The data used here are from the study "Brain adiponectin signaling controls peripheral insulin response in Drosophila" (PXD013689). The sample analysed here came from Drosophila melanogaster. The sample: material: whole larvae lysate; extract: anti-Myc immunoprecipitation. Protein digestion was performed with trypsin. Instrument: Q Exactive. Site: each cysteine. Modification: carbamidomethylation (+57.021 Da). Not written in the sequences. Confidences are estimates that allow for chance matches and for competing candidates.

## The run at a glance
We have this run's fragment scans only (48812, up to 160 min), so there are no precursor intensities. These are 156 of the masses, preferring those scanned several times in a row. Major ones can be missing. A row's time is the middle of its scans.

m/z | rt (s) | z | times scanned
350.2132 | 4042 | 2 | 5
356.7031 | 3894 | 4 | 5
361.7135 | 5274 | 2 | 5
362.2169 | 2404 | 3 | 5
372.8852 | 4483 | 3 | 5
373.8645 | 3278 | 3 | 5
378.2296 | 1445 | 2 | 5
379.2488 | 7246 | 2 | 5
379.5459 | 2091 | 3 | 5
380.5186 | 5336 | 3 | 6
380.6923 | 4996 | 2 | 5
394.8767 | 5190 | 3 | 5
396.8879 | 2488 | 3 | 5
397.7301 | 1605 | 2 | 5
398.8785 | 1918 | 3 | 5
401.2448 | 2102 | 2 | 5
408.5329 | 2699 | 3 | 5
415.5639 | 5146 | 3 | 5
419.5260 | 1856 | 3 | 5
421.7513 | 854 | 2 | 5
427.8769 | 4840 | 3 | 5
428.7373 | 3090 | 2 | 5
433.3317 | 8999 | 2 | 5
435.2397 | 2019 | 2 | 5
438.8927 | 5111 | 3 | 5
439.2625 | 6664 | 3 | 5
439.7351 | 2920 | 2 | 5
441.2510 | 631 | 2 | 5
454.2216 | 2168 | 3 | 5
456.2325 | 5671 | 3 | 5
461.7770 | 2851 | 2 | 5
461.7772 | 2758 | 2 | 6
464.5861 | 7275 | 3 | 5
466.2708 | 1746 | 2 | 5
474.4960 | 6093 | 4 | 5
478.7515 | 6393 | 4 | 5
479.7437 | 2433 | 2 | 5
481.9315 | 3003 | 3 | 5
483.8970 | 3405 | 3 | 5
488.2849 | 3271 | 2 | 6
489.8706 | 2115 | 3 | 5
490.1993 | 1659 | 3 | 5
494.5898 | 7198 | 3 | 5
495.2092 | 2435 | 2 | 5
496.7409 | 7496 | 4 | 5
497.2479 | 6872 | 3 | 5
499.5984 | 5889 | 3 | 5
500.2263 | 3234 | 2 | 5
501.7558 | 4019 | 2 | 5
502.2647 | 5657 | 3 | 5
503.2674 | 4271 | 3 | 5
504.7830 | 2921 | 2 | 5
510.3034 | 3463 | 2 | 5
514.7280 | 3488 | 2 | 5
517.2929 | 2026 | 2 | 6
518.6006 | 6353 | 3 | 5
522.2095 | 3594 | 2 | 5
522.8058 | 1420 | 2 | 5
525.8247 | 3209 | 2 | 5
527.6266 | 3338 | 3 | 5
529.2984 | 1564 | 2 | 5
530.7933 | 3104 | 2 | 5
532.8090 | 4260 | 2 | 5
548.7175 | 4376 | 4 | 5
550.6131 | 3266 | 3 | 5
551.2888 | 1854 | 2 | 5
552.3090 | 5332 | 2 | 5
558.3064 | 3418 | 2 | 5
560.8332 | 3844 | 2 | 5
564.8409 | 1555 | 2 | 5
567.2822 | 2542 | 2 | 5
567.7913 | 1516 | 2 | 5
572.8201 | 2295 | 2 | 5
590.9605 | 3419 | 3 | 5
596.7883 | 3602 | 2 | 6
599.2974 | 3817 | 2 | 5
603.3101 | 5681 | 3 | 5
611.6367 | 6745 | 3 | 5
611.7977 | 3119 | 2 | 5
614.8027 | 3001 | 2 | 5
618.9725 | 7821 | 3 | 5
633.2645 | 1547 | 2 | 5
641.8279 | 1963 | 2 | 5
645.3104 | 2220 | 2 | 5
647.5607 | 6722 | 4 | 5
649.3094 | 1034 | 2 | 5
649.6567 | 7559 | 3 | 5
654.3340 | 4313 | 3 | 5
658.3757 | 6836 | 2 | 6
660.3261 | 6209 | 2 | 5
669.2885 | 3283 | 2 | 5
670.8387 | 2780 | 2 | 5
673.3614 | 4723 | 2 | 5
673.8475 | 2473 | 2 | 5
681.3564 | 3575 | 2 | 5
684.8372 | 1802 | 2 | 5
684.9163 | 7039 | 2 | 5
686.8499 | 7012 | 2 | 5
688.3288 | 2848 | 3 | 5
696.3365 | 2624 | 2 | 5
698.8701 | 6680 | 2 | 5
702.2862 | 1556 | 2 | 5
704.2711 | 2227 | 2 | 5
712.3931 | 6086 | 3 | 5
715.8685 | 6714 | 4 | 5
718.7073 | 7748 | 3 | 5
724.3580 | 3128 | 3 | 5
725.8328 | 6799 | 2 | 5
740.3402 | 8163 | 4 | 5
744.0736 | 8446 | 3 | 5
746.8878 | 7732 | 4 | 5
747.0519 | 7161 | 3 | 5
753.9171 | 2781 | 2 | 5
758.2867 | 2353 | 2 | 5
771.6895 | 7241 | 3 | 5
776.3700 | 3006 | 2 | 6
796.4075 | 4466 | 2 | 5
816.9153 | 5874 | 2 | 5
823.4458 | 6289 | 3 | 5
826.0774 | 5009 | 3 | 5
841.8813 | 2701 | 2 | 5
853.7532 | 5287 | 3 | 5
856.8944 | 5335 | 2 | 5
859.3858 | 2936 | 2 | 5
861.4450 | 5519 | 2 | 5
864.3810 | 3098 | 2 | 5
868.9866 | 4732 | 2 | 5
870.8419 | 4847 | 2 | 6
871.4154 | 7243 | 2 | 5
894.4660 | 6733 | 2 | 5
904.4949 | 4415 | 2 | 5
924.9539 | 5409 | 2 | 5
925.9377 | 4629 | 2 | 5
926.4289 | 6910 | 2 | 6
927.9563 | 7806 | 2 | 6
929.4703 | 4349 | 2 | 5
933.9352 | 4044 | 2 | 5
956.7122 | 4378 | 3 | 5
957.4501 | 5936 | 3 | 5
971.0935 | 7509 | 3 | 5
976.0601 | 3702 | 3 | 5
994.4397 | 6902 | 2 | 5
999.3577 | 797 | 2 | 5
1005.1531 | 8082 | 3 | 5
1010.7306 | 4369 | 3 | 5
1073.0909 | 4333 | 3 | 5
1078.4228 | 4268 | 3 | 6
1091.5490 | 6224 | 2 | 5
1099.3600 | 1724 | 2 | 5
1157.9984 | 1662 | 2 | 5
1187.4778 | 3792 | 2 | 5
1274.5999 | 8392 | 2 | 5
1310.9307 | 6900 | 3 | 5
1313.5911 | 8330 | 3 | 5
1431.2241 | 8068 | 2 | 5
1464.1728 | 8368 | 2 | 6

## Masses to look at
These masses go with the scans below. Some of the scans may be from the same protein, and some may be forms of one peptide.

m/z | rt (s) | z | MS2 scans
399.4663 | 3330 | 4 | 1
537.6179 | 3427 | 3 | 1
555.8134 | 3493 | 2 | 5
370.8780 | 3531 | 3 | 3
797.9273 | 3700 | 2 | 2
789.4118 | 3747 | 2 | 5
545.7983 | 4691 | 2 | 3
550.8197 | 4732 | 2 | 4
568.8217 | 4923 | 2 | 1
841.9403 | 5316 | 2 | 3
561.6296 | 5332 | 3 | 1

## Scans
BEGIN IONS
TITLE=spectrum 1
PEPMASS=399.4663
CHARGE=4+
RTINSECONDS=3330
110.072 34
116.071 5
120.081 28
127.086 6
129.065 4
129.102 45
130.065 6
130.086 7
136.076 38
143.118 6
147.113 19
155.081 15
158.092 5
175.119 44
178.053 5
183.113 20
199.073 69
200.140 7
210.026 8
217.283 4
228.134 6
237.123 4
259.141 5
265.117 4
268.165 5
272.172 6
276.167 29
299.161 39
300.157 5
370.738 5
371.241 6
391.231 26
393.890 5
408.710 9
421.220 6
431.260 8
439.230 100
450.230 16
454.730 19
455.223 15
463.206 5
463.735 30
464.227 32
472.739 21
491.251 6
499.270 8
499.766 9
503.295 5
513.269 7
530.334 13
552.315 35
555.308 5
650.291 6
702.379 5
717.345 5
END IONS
Leading candidate: QVVQHHSQVIYTR
Reliability: high
Protein: Small ribosomal subunit protein eS25 (RpS25, P48588)
Fragment ions: 439.23 (y(3)), 175.12 (y(1)), 136.08 (immonium Y), 552.32 (y(4)), 110.07 (immonium H), 464.23 (b(8)-NH3^2), 463.74 (b(8)-H2O^2), 276.17 (y(2)), 472.74 (b(8)^2), 408.71 (b(7)^2), 200.14 (a(2)), 513.27 (b(9)-H2O^2), 228.13 (b(2)), 421.22 (y(3)-H2O), 158.09 (y(1)-NH3), 259.14 (y(2)-NH3), 265.12 (internal YT), 237.12 (internal YT-CO)

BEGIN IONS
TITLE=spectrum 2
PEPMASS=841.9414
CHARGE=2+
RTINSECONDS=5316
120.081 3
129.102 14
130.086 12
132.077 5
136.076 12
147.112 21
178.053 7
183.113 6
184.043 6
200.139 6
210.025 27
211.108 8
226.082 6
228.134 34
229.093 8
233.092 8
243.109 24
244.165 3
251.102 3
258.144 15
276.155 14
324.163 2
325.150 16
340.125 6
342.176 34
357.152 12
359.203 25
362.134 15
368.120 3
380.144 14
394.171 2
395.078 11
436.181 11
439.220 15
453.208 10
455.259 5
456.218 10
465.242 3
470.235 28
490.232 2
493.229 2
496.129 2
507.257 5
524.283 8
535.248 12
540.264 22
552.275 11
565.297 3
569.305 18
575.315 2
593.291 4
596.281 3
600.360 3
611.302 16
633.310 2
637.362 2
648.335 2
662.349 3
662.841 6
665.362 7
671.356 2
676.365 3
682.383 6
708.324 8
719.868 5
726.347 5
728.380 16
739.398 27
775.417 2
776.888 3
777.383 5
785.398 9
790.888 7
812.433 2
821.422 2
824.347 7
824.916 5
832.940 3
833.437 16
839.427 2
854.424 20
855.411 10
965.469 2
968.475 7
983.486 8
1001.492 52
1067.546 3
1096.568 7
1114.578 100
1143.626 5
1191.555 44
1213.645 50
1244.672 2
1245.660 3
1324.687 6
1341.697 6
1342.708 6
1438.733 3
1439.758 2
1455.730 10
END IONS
Leading candidate: LNNQVLFDKATYEK
Reliability: high
Protein: Small ribosomal subunit protein eS25 (RpS25, P48588)
Fragment ions: 1114.58 (y(9)), 1001.49 (y(8)), 1213.65 (y(10)), 342.18 (b(3)), 228.13 (b(2)), 470.24 (b(4)), 739.40 (y(6)), 243.11 (internal NQ), 540.26 (y(4)), 147.11 (y(1)), 854.42 (y(7)), 569.31 (b(5)), 325.15 (b(3)-NH3), 611.30 (y(5)), 728.38 (y(12)^2), 439.22 (y(3)), 258.14 (y(2)-H2O), 129.10 (y(1)-H2O), 276.16 (y(2)), 130.09 (y(1)-NH3), 357.15 (internal NNQ), 136.08 (immonium Y), 552.28 (b(5)-NH3), 456.22 (internal NNQV), 453.21 (b(4)-NH3), 785.40 (y(13)^2), 983.49 (y(8)-H2O), 229.09 (internal NN), 211.11 (b(2)-NH3), 1096.57 (y(9)-H2O), 665.36 (b(6)-NH3), 1342.71 (y(11) M+1), 1341.70 (y(11)), 662.84 (y(11)-NH3^2), 1324.69 (y(11)-NH3), 682.38 (b(6)), 200.14 (a(2)), 719.87 (y(12)-NH3^2), 455.26 (internal NQVL), 593.29 (y(5)-H2O), 120.08 (immonium F), 832.94 (prec-H2O^2), 776.89 (y(13)-NH3^2), 662.35 (y(11)-H2O^2), 1244.67 (b(11)), 671.36 (y(11)^2), 812.43 (b(7)-NH3), 324.16 (b(3)-H2O)

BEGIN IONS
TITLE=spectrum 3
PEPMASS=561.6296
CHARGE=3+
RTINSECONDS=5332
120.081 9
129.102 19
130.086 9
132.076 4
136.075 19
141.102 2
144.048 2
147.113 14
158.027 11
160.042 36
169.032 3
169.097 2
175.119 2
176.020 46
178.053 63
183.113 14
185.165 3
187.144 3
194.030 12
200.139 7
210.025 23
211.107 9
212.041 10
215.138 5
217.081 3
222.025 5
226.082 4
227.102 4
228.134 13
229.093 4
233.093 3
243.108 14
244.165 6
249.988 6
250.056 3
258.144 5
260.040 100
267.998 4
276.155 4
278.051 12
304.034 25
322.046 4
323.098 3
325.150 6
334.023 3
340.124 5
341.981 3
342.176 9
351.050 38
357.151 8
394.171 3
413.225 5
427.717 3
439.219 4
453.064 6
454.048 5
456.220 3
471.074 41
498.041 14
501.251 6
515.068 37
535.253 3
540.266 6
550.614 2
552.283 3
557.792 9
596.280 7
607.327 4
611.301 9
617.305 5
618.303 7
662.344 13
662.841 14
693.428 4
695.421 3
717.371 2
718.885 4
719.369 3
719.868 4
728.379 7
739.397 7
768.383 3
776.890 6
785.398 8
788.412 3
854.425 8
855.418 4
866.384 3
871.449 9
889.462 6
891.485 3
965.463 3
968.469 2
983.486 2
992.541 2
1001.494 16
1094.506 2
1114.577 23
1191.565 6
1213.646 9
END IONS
The same neutral mass as scan 2, in a different charge state and at about the same time. Recurring here: that scan's y(5), y(6), y(7), y(8), y(9), y(10), y(12)^2 and y(13)^2.
Leading candidate: LNNQVLFDKATYEK
Reliability: high
Protein: Small ribosomal subunit protein eS25 (RpS25, P48588)
Fragment ions: 1114.58 (y(9)), 136.08 (immonium Y), 129.10 (y(1)-H2O), 1001.49 (y(8)), 147.11 (y(1)), 662.84 (y(11)-NH3^2), 228.13 (b(2)), 662.34 (y(11)-H2O^2), 120.08 (immonium F), 130.09 (y(1)-NH3), 211.11 (b(2)-NH3), 342.18 (b(3)), 1213.65 (y(10)), 557.79 (y(9)^2), 611.30 (y(5)), 785.40 (y(13)^2), 854.43 (y(7)), 357.15 (internal NNQ), 728.38 (y(12)^2), 739.40 (y(6)), 200.14 (a(2)), 325.15 (b(3)-NH3), 501.25 (y(8)^2), 540.27 (y(4)), 776.89 (y(13)-NH3^2), 258.14 (y(2)-H2O), 607.33 (y(10)^2), 439.22 (y(3)), 276.16 (y(2)), 719.87 (y(12)-NH3^2), 552.28 (b(5)-NH3), 719.37 (y(12)-H2O^2), 456.22 (internal NNQV), 427.72 (y(7)^2), 983.49 (y(8)-H2O)

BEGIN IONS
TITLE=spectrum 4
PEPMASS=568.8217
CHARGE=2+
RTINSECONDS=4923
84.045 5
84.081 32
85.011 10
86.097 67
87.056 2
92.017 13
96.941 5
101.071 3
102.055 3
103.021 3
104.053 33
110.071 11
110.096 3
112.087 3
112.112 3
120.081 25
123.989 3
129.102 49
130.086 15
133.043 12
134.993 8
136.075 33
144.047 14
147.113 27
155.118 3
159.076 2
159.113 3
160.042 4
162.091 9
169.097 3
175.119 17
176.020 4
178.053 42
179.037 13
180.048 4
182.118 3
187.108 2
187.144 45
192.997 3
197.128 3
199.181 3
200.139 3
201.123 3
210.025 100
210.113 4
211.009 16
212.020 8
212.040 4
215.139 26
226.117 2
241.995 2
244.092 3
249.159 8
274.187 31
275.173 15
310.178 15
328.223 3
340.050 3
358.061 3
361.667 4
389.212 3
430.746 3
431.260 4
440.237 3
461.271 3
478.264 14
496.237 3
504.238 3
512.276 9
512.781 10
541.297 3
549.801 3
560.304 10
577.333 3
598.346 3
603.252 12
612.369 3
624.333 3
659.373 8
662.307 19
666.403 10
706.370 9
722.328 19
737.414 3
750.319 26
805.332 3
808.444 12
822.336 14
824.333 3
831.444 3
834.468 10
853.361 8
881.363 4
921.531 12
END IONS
Leading candidate: [Delta:H(2)C(2)]-LYKEVPAYK
Reliability: medium
Protein: Small ribosomal subunit protein eS25 (RpS25, P48588), if the peptide is right
Fragment ions: 86.10 (immonium L/I), 129.10 (y(1)-H2O), 136.08 (immonium Y), 84.08 (immonium K-NH3), 147.11 (y(1)), 310.18 (y(2)), 275.17 (a(2)), 130.09 (y(1)-NH3), 478.26 (y(4)), 834.47 (y(7)), 560.30 (b(4)), 706.37 (y(6)), 659.37 (b(5)), 84.05 (immonium E-H2O), 431.26 (b(3)), 577.33 (y(5)), 102.06 (immonium E), 112.11 (a(1))

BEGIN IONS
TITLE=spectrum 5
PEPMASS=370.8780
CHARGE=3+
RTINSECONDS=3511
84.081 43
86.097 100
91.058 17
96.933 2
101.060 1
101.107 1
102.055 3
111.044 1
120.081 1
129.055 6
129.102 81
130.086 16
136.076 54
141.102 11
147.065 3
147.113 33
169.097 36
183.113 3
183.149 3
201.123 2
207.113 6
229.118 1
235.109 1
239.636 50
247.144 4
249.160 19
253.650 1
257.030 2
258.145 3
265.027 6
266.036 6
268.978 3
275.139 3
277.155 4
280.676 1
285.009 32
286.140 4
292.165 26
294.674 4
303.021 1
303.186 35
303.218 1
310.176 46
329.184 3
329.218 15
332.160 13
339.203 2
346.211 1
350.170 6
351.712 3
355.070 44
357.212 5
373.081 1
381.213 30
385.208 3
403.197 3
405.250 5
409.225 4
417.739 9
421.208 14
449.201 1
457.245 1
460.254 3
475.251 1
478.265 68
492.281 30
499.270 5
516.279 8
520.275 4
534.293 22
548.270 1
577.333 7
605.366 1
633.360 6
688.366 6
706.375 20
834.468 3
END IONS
Leading candidate: LYKEVPAYK
Reliability: high
Protein: Small ribosomal subunit protein eS25 (RpS25, P48588)
Fragment ions: 86.10 (immonium L/I), 129.10 (y(1)-H2O), 478.27 (y(4)), 136.08 (immonium Y), 239.64 (y(4)^2), 310.18 (y(2)), 84.08 (immonium K-NH3), 169.10 (internal PA), 147.11 (y(1)), 381.21 (y(3)), 292.17 (y(2)-H2O), 534.29 (b(4)), 706.38 (y(6)), 249.16 (a(2)), 130.09 (y(1)-NH3), 421.21 (internal YKE), 332.16 (internal PAY), 141.10 (internal PA-CO), 417.74 (y(7)^2), 516.28 (b(4)-H2O), 577.33 (y(5)), 688.37 (y(6)-H2O), 633.36 (b(5)), 207.11 (internal AY-CO), 405.25 (b(3)), 357.21 (internal KEV), 499.27 (y(8)^2), 409.23 (y(7)-NH3^2), 520.28 (internal YKEV), 277.16 (b(2)), 258.15 (internal KE), 102.06 (immonium E), 834.47 (y(7)), 403.20 (internal YKE-H2O), 460.25 (y(4)-H2O), 339.20 (internal KEV-H2O), 201.12 (internal EV-CO), 229.12 (internal EV), 235.11 (internal AY), 101.11 (immonium K), 605.37 (a(5))

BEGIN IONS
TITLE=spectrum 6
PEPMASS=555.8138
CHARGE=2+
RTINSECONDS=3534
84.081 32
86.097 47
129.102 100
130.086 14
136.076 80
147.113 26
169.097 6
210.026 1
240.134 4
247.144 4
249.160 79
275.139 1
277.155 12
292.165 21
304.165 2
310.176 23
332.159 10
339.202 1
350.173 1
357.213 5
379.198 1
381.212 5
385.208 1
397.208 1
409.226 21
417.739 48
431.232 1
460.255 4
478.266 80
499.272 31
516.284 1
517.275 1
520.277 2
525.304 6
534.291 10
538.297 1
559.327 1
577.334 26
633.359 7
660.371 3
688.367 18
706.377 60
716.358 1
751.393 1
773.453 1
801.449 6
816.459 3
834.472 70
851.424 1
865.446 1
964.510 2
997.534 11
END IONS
The same neutral mass as scan 5, at another charge and at about the same time. Recurring here: scan 5's y(2), y(3), y(4), y(5), y(6), y(7), y(7)^2 and y(8)^2.
Leading candidate: LYKEVPAYK
Reliability: high
Protein: Small ribosomal subunit protein eS25 (RpS25, P48588)
Fragment ions: 129.10 (y(1)-H2O), 478.27 (y(4)), 136.08 (immonium Y), 249.16 (a(2)), 834.47 (y(7)), 706.38 (y(6)), 417.74 (y(7)^2), 86.10 (immonium L/I), 84.08 (immonium K-NH3), 499.27 (y(8)^2), 147.11 (y(1)), 577.33 (y(5)), 310.18 (y(2)), 292.17 (y(2)-H2O), 409.23 (y(7)-NH3^2), 688.37 (y(6)-H2O), 130.09 (y(1)-NH3), 277.16 (b(2)), 997.53 (y(8)), 332.16 (internal PAY), 534.29 (b(4)), 633.36 (b(5)), 169.10 (internal PA), 801.45 (b(7)), 381.21 (y(3)), 357.21 (internal KEV), 460.26 (y(4)-H2O), 816.46 (y(7)-H2O), 520.28 (internal YKEV), 964.51 (b(8)), 397.21 (internal EVPA), 431.23 (internal VPAY), 516.28 (b(4)-H2O), 339.20 (internal KEV-H2O), 773.45 (a(7))

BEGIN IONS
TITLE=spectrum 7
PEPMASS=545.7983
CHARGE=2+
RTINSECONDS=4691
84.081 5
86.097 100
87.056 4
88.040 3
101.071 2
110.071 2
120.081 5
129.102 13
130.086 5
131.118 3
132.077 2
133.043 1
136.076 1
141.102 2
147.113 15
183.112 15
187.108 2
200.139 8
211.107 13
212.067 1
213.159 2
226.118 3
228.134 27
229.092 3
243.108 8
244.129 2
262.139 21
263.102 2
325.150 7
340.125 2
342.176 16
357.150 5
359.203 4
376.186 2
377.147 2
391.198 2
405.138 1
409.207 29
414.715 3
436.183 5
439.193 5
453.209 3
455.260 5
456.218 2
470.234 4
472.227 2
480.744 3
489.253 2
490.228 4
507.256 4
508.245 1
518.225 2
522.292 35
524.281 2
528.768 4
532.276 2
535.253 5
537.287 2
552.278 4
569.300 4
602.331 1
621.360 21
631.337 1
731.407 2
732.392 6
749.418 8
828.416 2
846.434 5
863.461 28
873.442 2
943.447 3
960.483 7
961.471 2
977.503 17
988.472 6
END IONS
Against scan 3, the neutral mass is about 592.28 Da lighter. Recurring here: scan 3's b(2), b(3) and y(1). Moved by the same mass, divided by the ion's charge: scan 3's y(7) to 262.14 (y(2) here), y(8) to 409.21 (y(3) here), y(9) to 522.29 (y(4) here), y(10) to 621.36 (y(5) here), y(13)^2 to 489.25 (y(8)^2 here).
Leading candidate: LNNQVLFDK
Reliability: high
Protein: Small ribosomal subunit protein eS25 (RpS25, P48588)
Fragment ions: 86.10 (immonium L/I), 522.29 (y(4)), 409.21 (y(3)), 863.46 (y(7)), 228.13 (b(2)), 621.36 (y(5)), 262.14 (y(2)), 977.50 (y(8)), 342.18 (b(3)), 147.11 (y(1)), 129.10 (y(1)-H2O), 211.11 (b(2)-NH3), 243.11 (internal NQ), 749.42 (y(6)), 200.14 (a(2)), 960.48 (y(8)-NH3), 325.15 (b(3)-NH3), 732.39 (y(6)-NH3), 130.09 (y(1)-NH3), 84.08 (immonium K-NH3), 846.43 (y(7)-NH3), 120.08 (immonium F), 357.15 (internal NNQ), 455.26 (internal NQVL), 552.28 (b(5)-NH3), 87.06 (immonium N), 470.23 (b(4)), 569.30 (b(5)), 229.09 (internal NN), 453.21 (b(4)-NH3), 88.04 (immonium D), 480.74 (y(8)-NH3^2), 244.13 (y(2)-H2O), 263.10 (internal FD), 213.16 (internal VL), 376.19 (internal LFD), 731.41 (y(6)-H2O), 456.22 (internal NNQV), 537.29 (prec-NH3^2), 101.07 (immonium Q), 489.25 (y(8)^2), 391.20 (y(3)-H2O)

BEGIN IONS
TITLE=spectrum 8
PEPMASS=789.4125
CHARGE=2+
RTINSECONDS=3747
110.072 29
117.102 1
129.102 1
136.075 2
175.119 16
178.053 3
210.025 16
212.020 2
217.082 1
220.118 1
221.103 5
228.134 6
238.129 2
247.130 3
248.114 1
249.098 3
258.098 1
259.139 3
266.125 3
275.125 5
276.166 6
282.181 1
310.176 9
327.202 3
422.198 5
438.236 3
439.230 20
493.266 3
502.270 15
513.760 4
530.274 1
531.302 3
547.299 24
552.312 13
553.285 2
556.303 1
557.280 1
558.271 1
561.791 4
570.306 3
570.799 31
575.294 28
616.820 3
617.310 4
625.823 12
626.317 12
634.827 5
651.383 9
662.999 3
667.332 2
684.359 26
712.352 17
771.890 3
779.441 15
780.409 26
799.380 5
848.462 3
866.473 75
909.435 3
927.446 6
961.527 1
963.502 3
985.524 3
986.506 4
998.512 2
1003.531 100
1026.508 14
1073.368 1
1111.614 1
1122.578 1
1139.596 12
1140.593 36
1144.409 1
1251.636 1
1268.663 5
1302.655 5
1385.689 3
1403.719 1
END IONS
Against scan 1, the neutral mass is about 17.03 Da lighter. Shared peaks include scan 1's y(1), y(2), y(3) and y(4).
Leading candidate: [Gln->pyro-Glu]-QVVQHHSQVIYTR
Reliability: high
Protein: Small ribosomal subunit protein eS25 (RpS25, P48588)
Fragment ions: 1003.53 (y(8)), 866.47 (y(7)), 1140.59 (y(9)), 570.80 (y(9)^2), 110.07 (immonium H), 575.29 (b(5)), 684.36 (y(11)^2), 780.41 (prec-H2O^2), 547.30 (a(5)), 439.23 (y(3)), 712.35 (b(6)), 175.12 (y(1)), 502.27 (y(8)^2), 779.44 (y(6)), 1026.51 (b(9)), 552.31 (y(4)), 626.32 (y(10)-NH3^2), 1139.60 (b(10)), 625.82 (y(10)-H2O^2), 310.18 (b(3)), 651.38 (y(5)), 228.13 (internal VQ), 927.45 (b(8)), 276.17 (y(2)), 634.83 (y(10)^2), 799.38 (b(7)), 1302.66 (b(11)), 1268.66 (y(10)), 422.20 (y(3)-NH3), 275.13 (internal HH), 561.79 (b(10)-NH3^2), 986.51 (y(8)-NH3), 513.76 (b(9)^2), 985.52 (y(8)-H2O), 493.27 (y(8)-H2O^2), 259.14 (y(2)-NH3), 327.20 (internal VVQ), 848.46 (y(7)-H2O), 570.31 (b(10)^2), 909.44 (b(8)-H2O), 1385.69 (b(12)-H2O), 438.24 (b(4)), 266.13 (internal QH), 247.13 (internal HH-CO), 238.13 (internal QH-CO), 136.08 (immonium Y), 998.51 (a(9)), 557.28 (b(5)-H2O), 1122.58 (b(10)-NH3), 1251.64 (y(10)-NH3), 558.27 (b(5)-NH3), 282.18 (a(3)), 1403.72 (b(12))

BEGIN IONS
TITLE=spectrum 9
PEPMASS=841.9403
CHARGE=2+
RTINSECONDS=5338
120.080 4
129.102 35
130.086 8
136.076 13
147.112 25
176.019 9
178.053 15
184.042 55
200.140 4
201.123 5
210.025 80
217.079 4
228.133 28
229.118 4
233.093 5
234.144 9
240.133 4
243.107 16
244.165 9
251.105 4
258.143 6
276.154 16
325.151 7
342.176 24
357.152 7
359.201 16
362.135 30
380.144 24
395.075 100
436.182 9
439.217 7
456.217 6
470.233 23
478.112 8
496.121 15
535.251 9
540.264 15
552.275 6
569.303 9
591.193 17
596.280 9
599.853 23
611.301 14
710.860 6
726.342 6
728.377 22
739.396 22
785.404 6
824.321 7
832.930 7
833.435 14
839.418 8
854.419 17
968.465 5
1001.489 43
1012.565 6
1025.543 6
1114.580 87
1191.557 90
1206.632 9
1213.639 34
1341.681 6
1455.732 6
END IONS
Same neutral mass as scan 3, in a different charge state and at about the same time. The peaks in common include that scan's y(5), y(6), y(7), y(8), y(9), y(10), y(12)^2 and y(13)^2.
Leading candidate: LNNQVLFDKATYEK
Reliability: high
Protein: Small ribosomal subunit protein eS25 (RpS25, P48588)
Fragment ions: 1114.58 (y(9)), 1001.49 (y(8)), 129.10 (y(1)-H2O), 1213.64 (y(10)), 228.13 (b(2)), 147.11 (y(1)), 342.18 (b(3)), 470.23 (b(4)), 728.38 (y(12)^2), 739.40 (y(6)), 854.42 (y(7)), 243.11 (internal NQ), 276.15 (y(2)), 540.26 (y(4)), 611.30 (y(5)), 833.44 (prec-H2O^2 M+1), 136.08 (immonium Y), 569.30 (b(5)), 130.09 (y(1)-NH3), 439.22 (y(3)), 832.93 (prec-H2O^2), 357.15 (internal NNQ), 325.15 (b(3)-NH3), 456.22 (internal NNQV), 785.40 (y(13)^2), 1455.73 (y(12)), 552.28 (b(5)-NH3), 258.14 (y(2)-H2O), 200.14 (a(2)), 120.08 (immonium F)

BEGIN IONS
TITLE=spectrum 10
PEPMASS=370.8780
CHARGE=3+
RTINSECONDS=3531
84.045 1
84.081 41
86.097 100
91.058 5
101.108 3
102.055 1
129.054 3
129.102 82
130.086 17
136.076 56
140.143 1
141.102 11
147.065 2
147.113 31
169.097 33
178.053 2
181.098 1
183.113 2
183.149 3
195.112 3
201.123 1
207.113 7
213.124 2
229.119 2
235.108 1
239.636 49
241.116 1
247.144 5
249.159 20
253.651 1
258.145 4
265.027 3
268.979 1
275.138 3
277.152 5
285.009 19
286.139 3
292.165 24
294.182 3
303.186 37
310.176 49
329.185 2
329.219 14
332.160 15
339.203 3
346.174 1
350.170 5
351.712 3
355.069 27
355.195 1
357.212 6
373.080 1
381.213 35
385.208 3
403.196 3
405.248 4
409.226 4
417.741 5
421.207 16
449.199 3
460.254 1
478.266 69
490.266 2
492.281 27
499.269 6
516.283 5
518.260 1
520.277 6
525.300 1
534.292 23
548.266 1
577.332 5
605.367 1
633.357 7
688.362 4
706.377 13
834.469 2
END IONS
The same precursor as scan 5 and at about the same time. The peaks in common include scan 5's y(3), y(4), y(4)^2, y(5), y(6), y(7), y(7)^2 and y(8)^2.
Leading candidate: LYKEVPAYK
Reliability: high
Protein: Small ribosomal subunit protein eS25 (RpS25, P48588)
Fragment ions: 86.10 (immonium L/I), 129.10 (y(1)-H2O), 478.27 (y(4)), 136.08 (immonium Y), 239.64 (y(4)^2), 310.18 (y(2)), 84.08 (immonium K-NH3), 381.21 (y(3)), 169.10 (internal PA), 147.11 (y(1)), 292.17 (y(2)-H2O), 534.29 (b(4)), 249.16 (a(2)), 130.09 (y(1)-NH3), 421.21 (internal YKE), 332.16 (internal PAY), 706.38 (y(6)), 141.10 (internal PA-CO), 207.11 (internal AY-CO), 633.36 (b(5)), 499.27 (y(8)^2), 520.28 (internal YKEV), 357.21 (internal KEV), 417.74 (y(7)^2), 277.15 (b(2)), 516.28 (b(4)-H2O), 577.33 (y(5)), 688.36 (y(6)-H2O), 405.25 (b(3)), 409.23 (y(7)-NH3^2), 258.15 (internal KE), 101.11 (immonium K), 403.20 (internal YKE-H2O), 339.20 (internal KEV-H2O), 834.47 (y(7)), 229.12 (internal EV), 490.27 (y(8)-H2O^2), 102.06 (immonium E), 201.12 (internal EV-CO), 84.05 (immonium E-H2O), 460.25 (y(4)-H2O), 235.11 (internal AY), 605.37 (a(5))

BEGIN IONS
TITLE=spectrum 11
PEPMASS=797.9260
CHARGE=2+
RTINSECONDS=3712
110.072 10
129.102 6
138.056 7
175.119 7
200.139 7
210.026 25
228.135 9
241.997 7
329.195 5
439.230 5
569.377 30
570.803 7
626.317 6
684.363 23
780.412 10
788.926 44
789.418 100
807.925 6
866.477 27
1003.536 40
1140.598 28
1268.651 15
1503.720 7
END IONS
The same neutral mass as scan 1, at another charge, but 6 min later. Shared peaks include scan 1's b(2), y(1) and y(3).
Leading candidate: QVVQHHSQVIYTR
Reliability: high
Protein: Small ribosomal subunit protein eS25 (RpS25, P48588)
Fragment ions: 789.42 (prec-NH3^2), 788.93 (prec-H2O^2), 1003.54 (y(8)), 1140.60 (y(9)), 866.48 (y(7)), 684.36 (y(11)^2), 1268.65 (y(10)), 110.07 (immonium H), 228.14 (b(2)), 570.80 (y(9)^2), 200.14 (a(2)), 175.12 (y(1)), 626.32 (y(10)-NH3^2), 439.23 (y(3))

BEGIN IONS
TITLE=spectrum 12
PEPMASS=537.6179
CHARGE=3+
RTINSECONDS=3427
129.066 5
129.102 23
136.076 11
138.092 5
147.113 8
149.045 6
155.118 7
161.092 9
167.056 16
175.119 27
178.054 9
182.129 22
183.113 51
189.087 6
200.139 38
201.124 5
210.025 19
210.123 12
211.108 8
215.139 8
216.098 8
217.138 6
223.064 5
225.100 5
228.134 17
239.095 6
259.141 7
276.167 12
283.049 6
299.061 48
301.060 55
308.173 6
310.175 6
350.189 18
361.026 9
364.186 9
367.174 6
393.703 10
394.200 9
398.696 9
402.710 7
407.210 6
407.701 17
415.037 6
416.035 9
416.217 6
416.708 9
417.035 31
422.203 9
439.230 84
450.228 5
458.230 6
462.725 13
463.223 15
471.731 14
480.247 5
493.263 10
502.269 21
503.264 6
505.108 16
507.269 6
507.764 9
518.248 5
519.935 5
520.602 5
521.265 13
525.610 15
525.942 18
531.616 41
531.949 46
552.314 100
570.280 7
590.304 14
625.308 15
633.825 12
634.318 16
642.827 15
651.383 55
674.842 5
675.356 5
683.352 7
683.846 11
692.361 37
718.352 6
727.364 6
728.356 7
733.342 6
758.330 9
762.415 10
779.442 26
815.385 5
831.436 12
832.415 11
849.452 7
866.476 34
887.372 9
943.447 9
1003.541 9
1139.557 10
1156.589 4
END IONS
Compared with scan 11, the neutral mass is about 15.99 Da heavier. Shared peaks include that scan's b(2), y(1), y(3), y(7) and y(8). Shifted by that mass, divided by the ion's charge: that scan's y(9) to 1156.59, y(11)^2 to 692.36.
Leading candidate: QVVQH[Oxidation]HSQVIYTR
Reliability: fairly high
Protein: Small ribosomal subunit protein eS25 (RpS25, P48588)
Fragment ions: 552.31 (y(4)), 439.23 (y(3)), 651.38 (y(5)), 531.95 (prec-H2O^3 M+1), 531.62 (prec-H2O^3), 200.14 (a(2)), 692.36 (y(11)^2), 866.48 (y(7)), 175.12 (y(1)), 779.44 (y(6)), 502.27 (y(8)^2), 407.70 (b(7)-H2O^2), 228.13 (b(2)), 634.32 (y(10)-NH3^2), 642.83 (y(10)^2), 471.73 (b(8)-H2O^2), 590.30 (b(5)-H2O), 521.27 (b(9)-H2O^2), 210.12 (b(2)-H2O), 276.17 (y(2)), 633.83 (y(10)-H2O^2), 136.08 (immonium Y), 683.85 (y(11)-NH3^2), 1139.56 (y(9)-NH3), 762.42 (y(6)-NH3), 493.26 (y(8)-H2O^2), 422.20 (y(3)-NH3), 1003.54 (y(8)), 416.71 (b(7)^2), 364.19 (b(6)-H2O^2), 943.45 (b(8)-NH3), 211.11 (b(2)-NH3), 216.10 (internal SQ), 683.35 (y(11)-H2O^2), 849.45 (y(7)-NH3), 570.28 (y(9)-NH3^2), 259.14 (y(2)-NH3), 310.18 (b(3)-NH3), 727.36 (b(6)-H2O), 225.10 (internal HS), 518.25 (internal VQH[Oxidation]H), 815.39 (b(7)-NH3), 1156.59 (y(9))

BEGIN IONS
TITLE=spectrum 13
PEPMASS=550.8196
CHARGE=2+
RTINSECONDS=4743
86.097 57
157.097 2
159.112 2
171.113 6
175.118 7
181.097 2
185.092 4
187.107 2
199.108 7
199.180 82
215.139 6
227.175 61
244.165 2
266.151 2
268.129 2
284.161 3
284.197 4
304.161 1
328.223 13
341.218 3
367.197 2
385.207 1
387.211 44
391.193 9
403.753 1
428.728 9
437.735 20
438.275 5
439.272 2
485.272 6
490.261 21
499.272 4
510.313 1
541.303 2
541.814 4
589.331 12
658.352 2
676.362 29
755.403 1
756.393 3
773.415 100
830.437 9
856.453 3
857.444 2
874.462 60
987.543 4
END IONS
Leading candidate: LITPSVVSER
Reliability: high
Protein: Small ribosomal subunit protein eS25 (RpS25, P48588)
Fragment ions: 773.42 (y(7)), 199.18 (a(2)), 227.18 (b(2)), 874.46 (y(8)), 86.10 (immonium L/I), 387.21 (y(7)^2), 676.36 (y(6)), 490.26 (y(4)), 437.74 (y(8)^2), 328.22 (b(3)), 589.33 (y(5)), 428.73 (y(8)-H2O^2), 391.19 (y(3)), 175.12 (y(1)), 199.11 (internal TP), 215.14 (internal IT), 485.27 (y(9)-H2O^2), 171.11 (internal TP-CO), 185.09 (internal PS), 541.81 (prec-H2O^2), 987.54 (y(9)), 284.16 (internal PSV), 756.39 (y(7)-NH3), 856.45 (y(8)-H2O), 266.15 (internal PSV-H2O), 181.10 (internal TP-H2O), 658.35 (y(6)-H2O), 157.10 (internal PS-CO), 187.11 (internal SV), 159.11 (internal SV-CO), 304.16 (y(2)), 385.21 (internal TPSV), 755.40 (y(7)-H2O)

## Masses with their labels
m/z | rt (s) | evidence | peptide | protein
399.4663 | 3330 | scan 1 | QVVQHHSQVIYTR | RpS25
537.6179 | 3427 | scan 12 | QVVQH[Oxidation]HSQVIYTR | RpS25
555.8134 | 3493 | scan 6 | LYKEVPAYK | RpS25
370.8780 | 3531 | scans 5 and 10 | LYKEVPAYK | RpS25
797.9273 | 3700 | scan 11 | QVVQHHSQVIYTR | RpS25
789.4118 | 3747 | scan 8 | [Gln->pyro-Glu]-QVVQHHSQVIYTR | RpS25
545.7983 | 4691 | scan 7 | LNNQVLFDK | RpS25
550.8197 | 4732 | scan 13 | LITPSVVSER | RpS25
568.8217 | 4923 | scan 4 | [Delta:H(2)C(2)]-LYKEVPAYK (uncertain) | RpS25, if the peptide is right
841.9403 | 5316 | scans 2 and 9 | LNNQVLFDKATYEK | RpS25
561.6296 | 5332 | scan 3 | LNNQVLFDKATYEK | RpS25

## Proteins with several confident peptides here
- Scans 1, 2, 3, 5, 6, 7, 8, 9, 10, 11, 12 and 13: 5 peptides of Small ribosomal subunit protein eS25 (RpS25, P48588). These scans cover residues 43-75 and 98-110 of its 117 residues. Scan 4 may belong here too.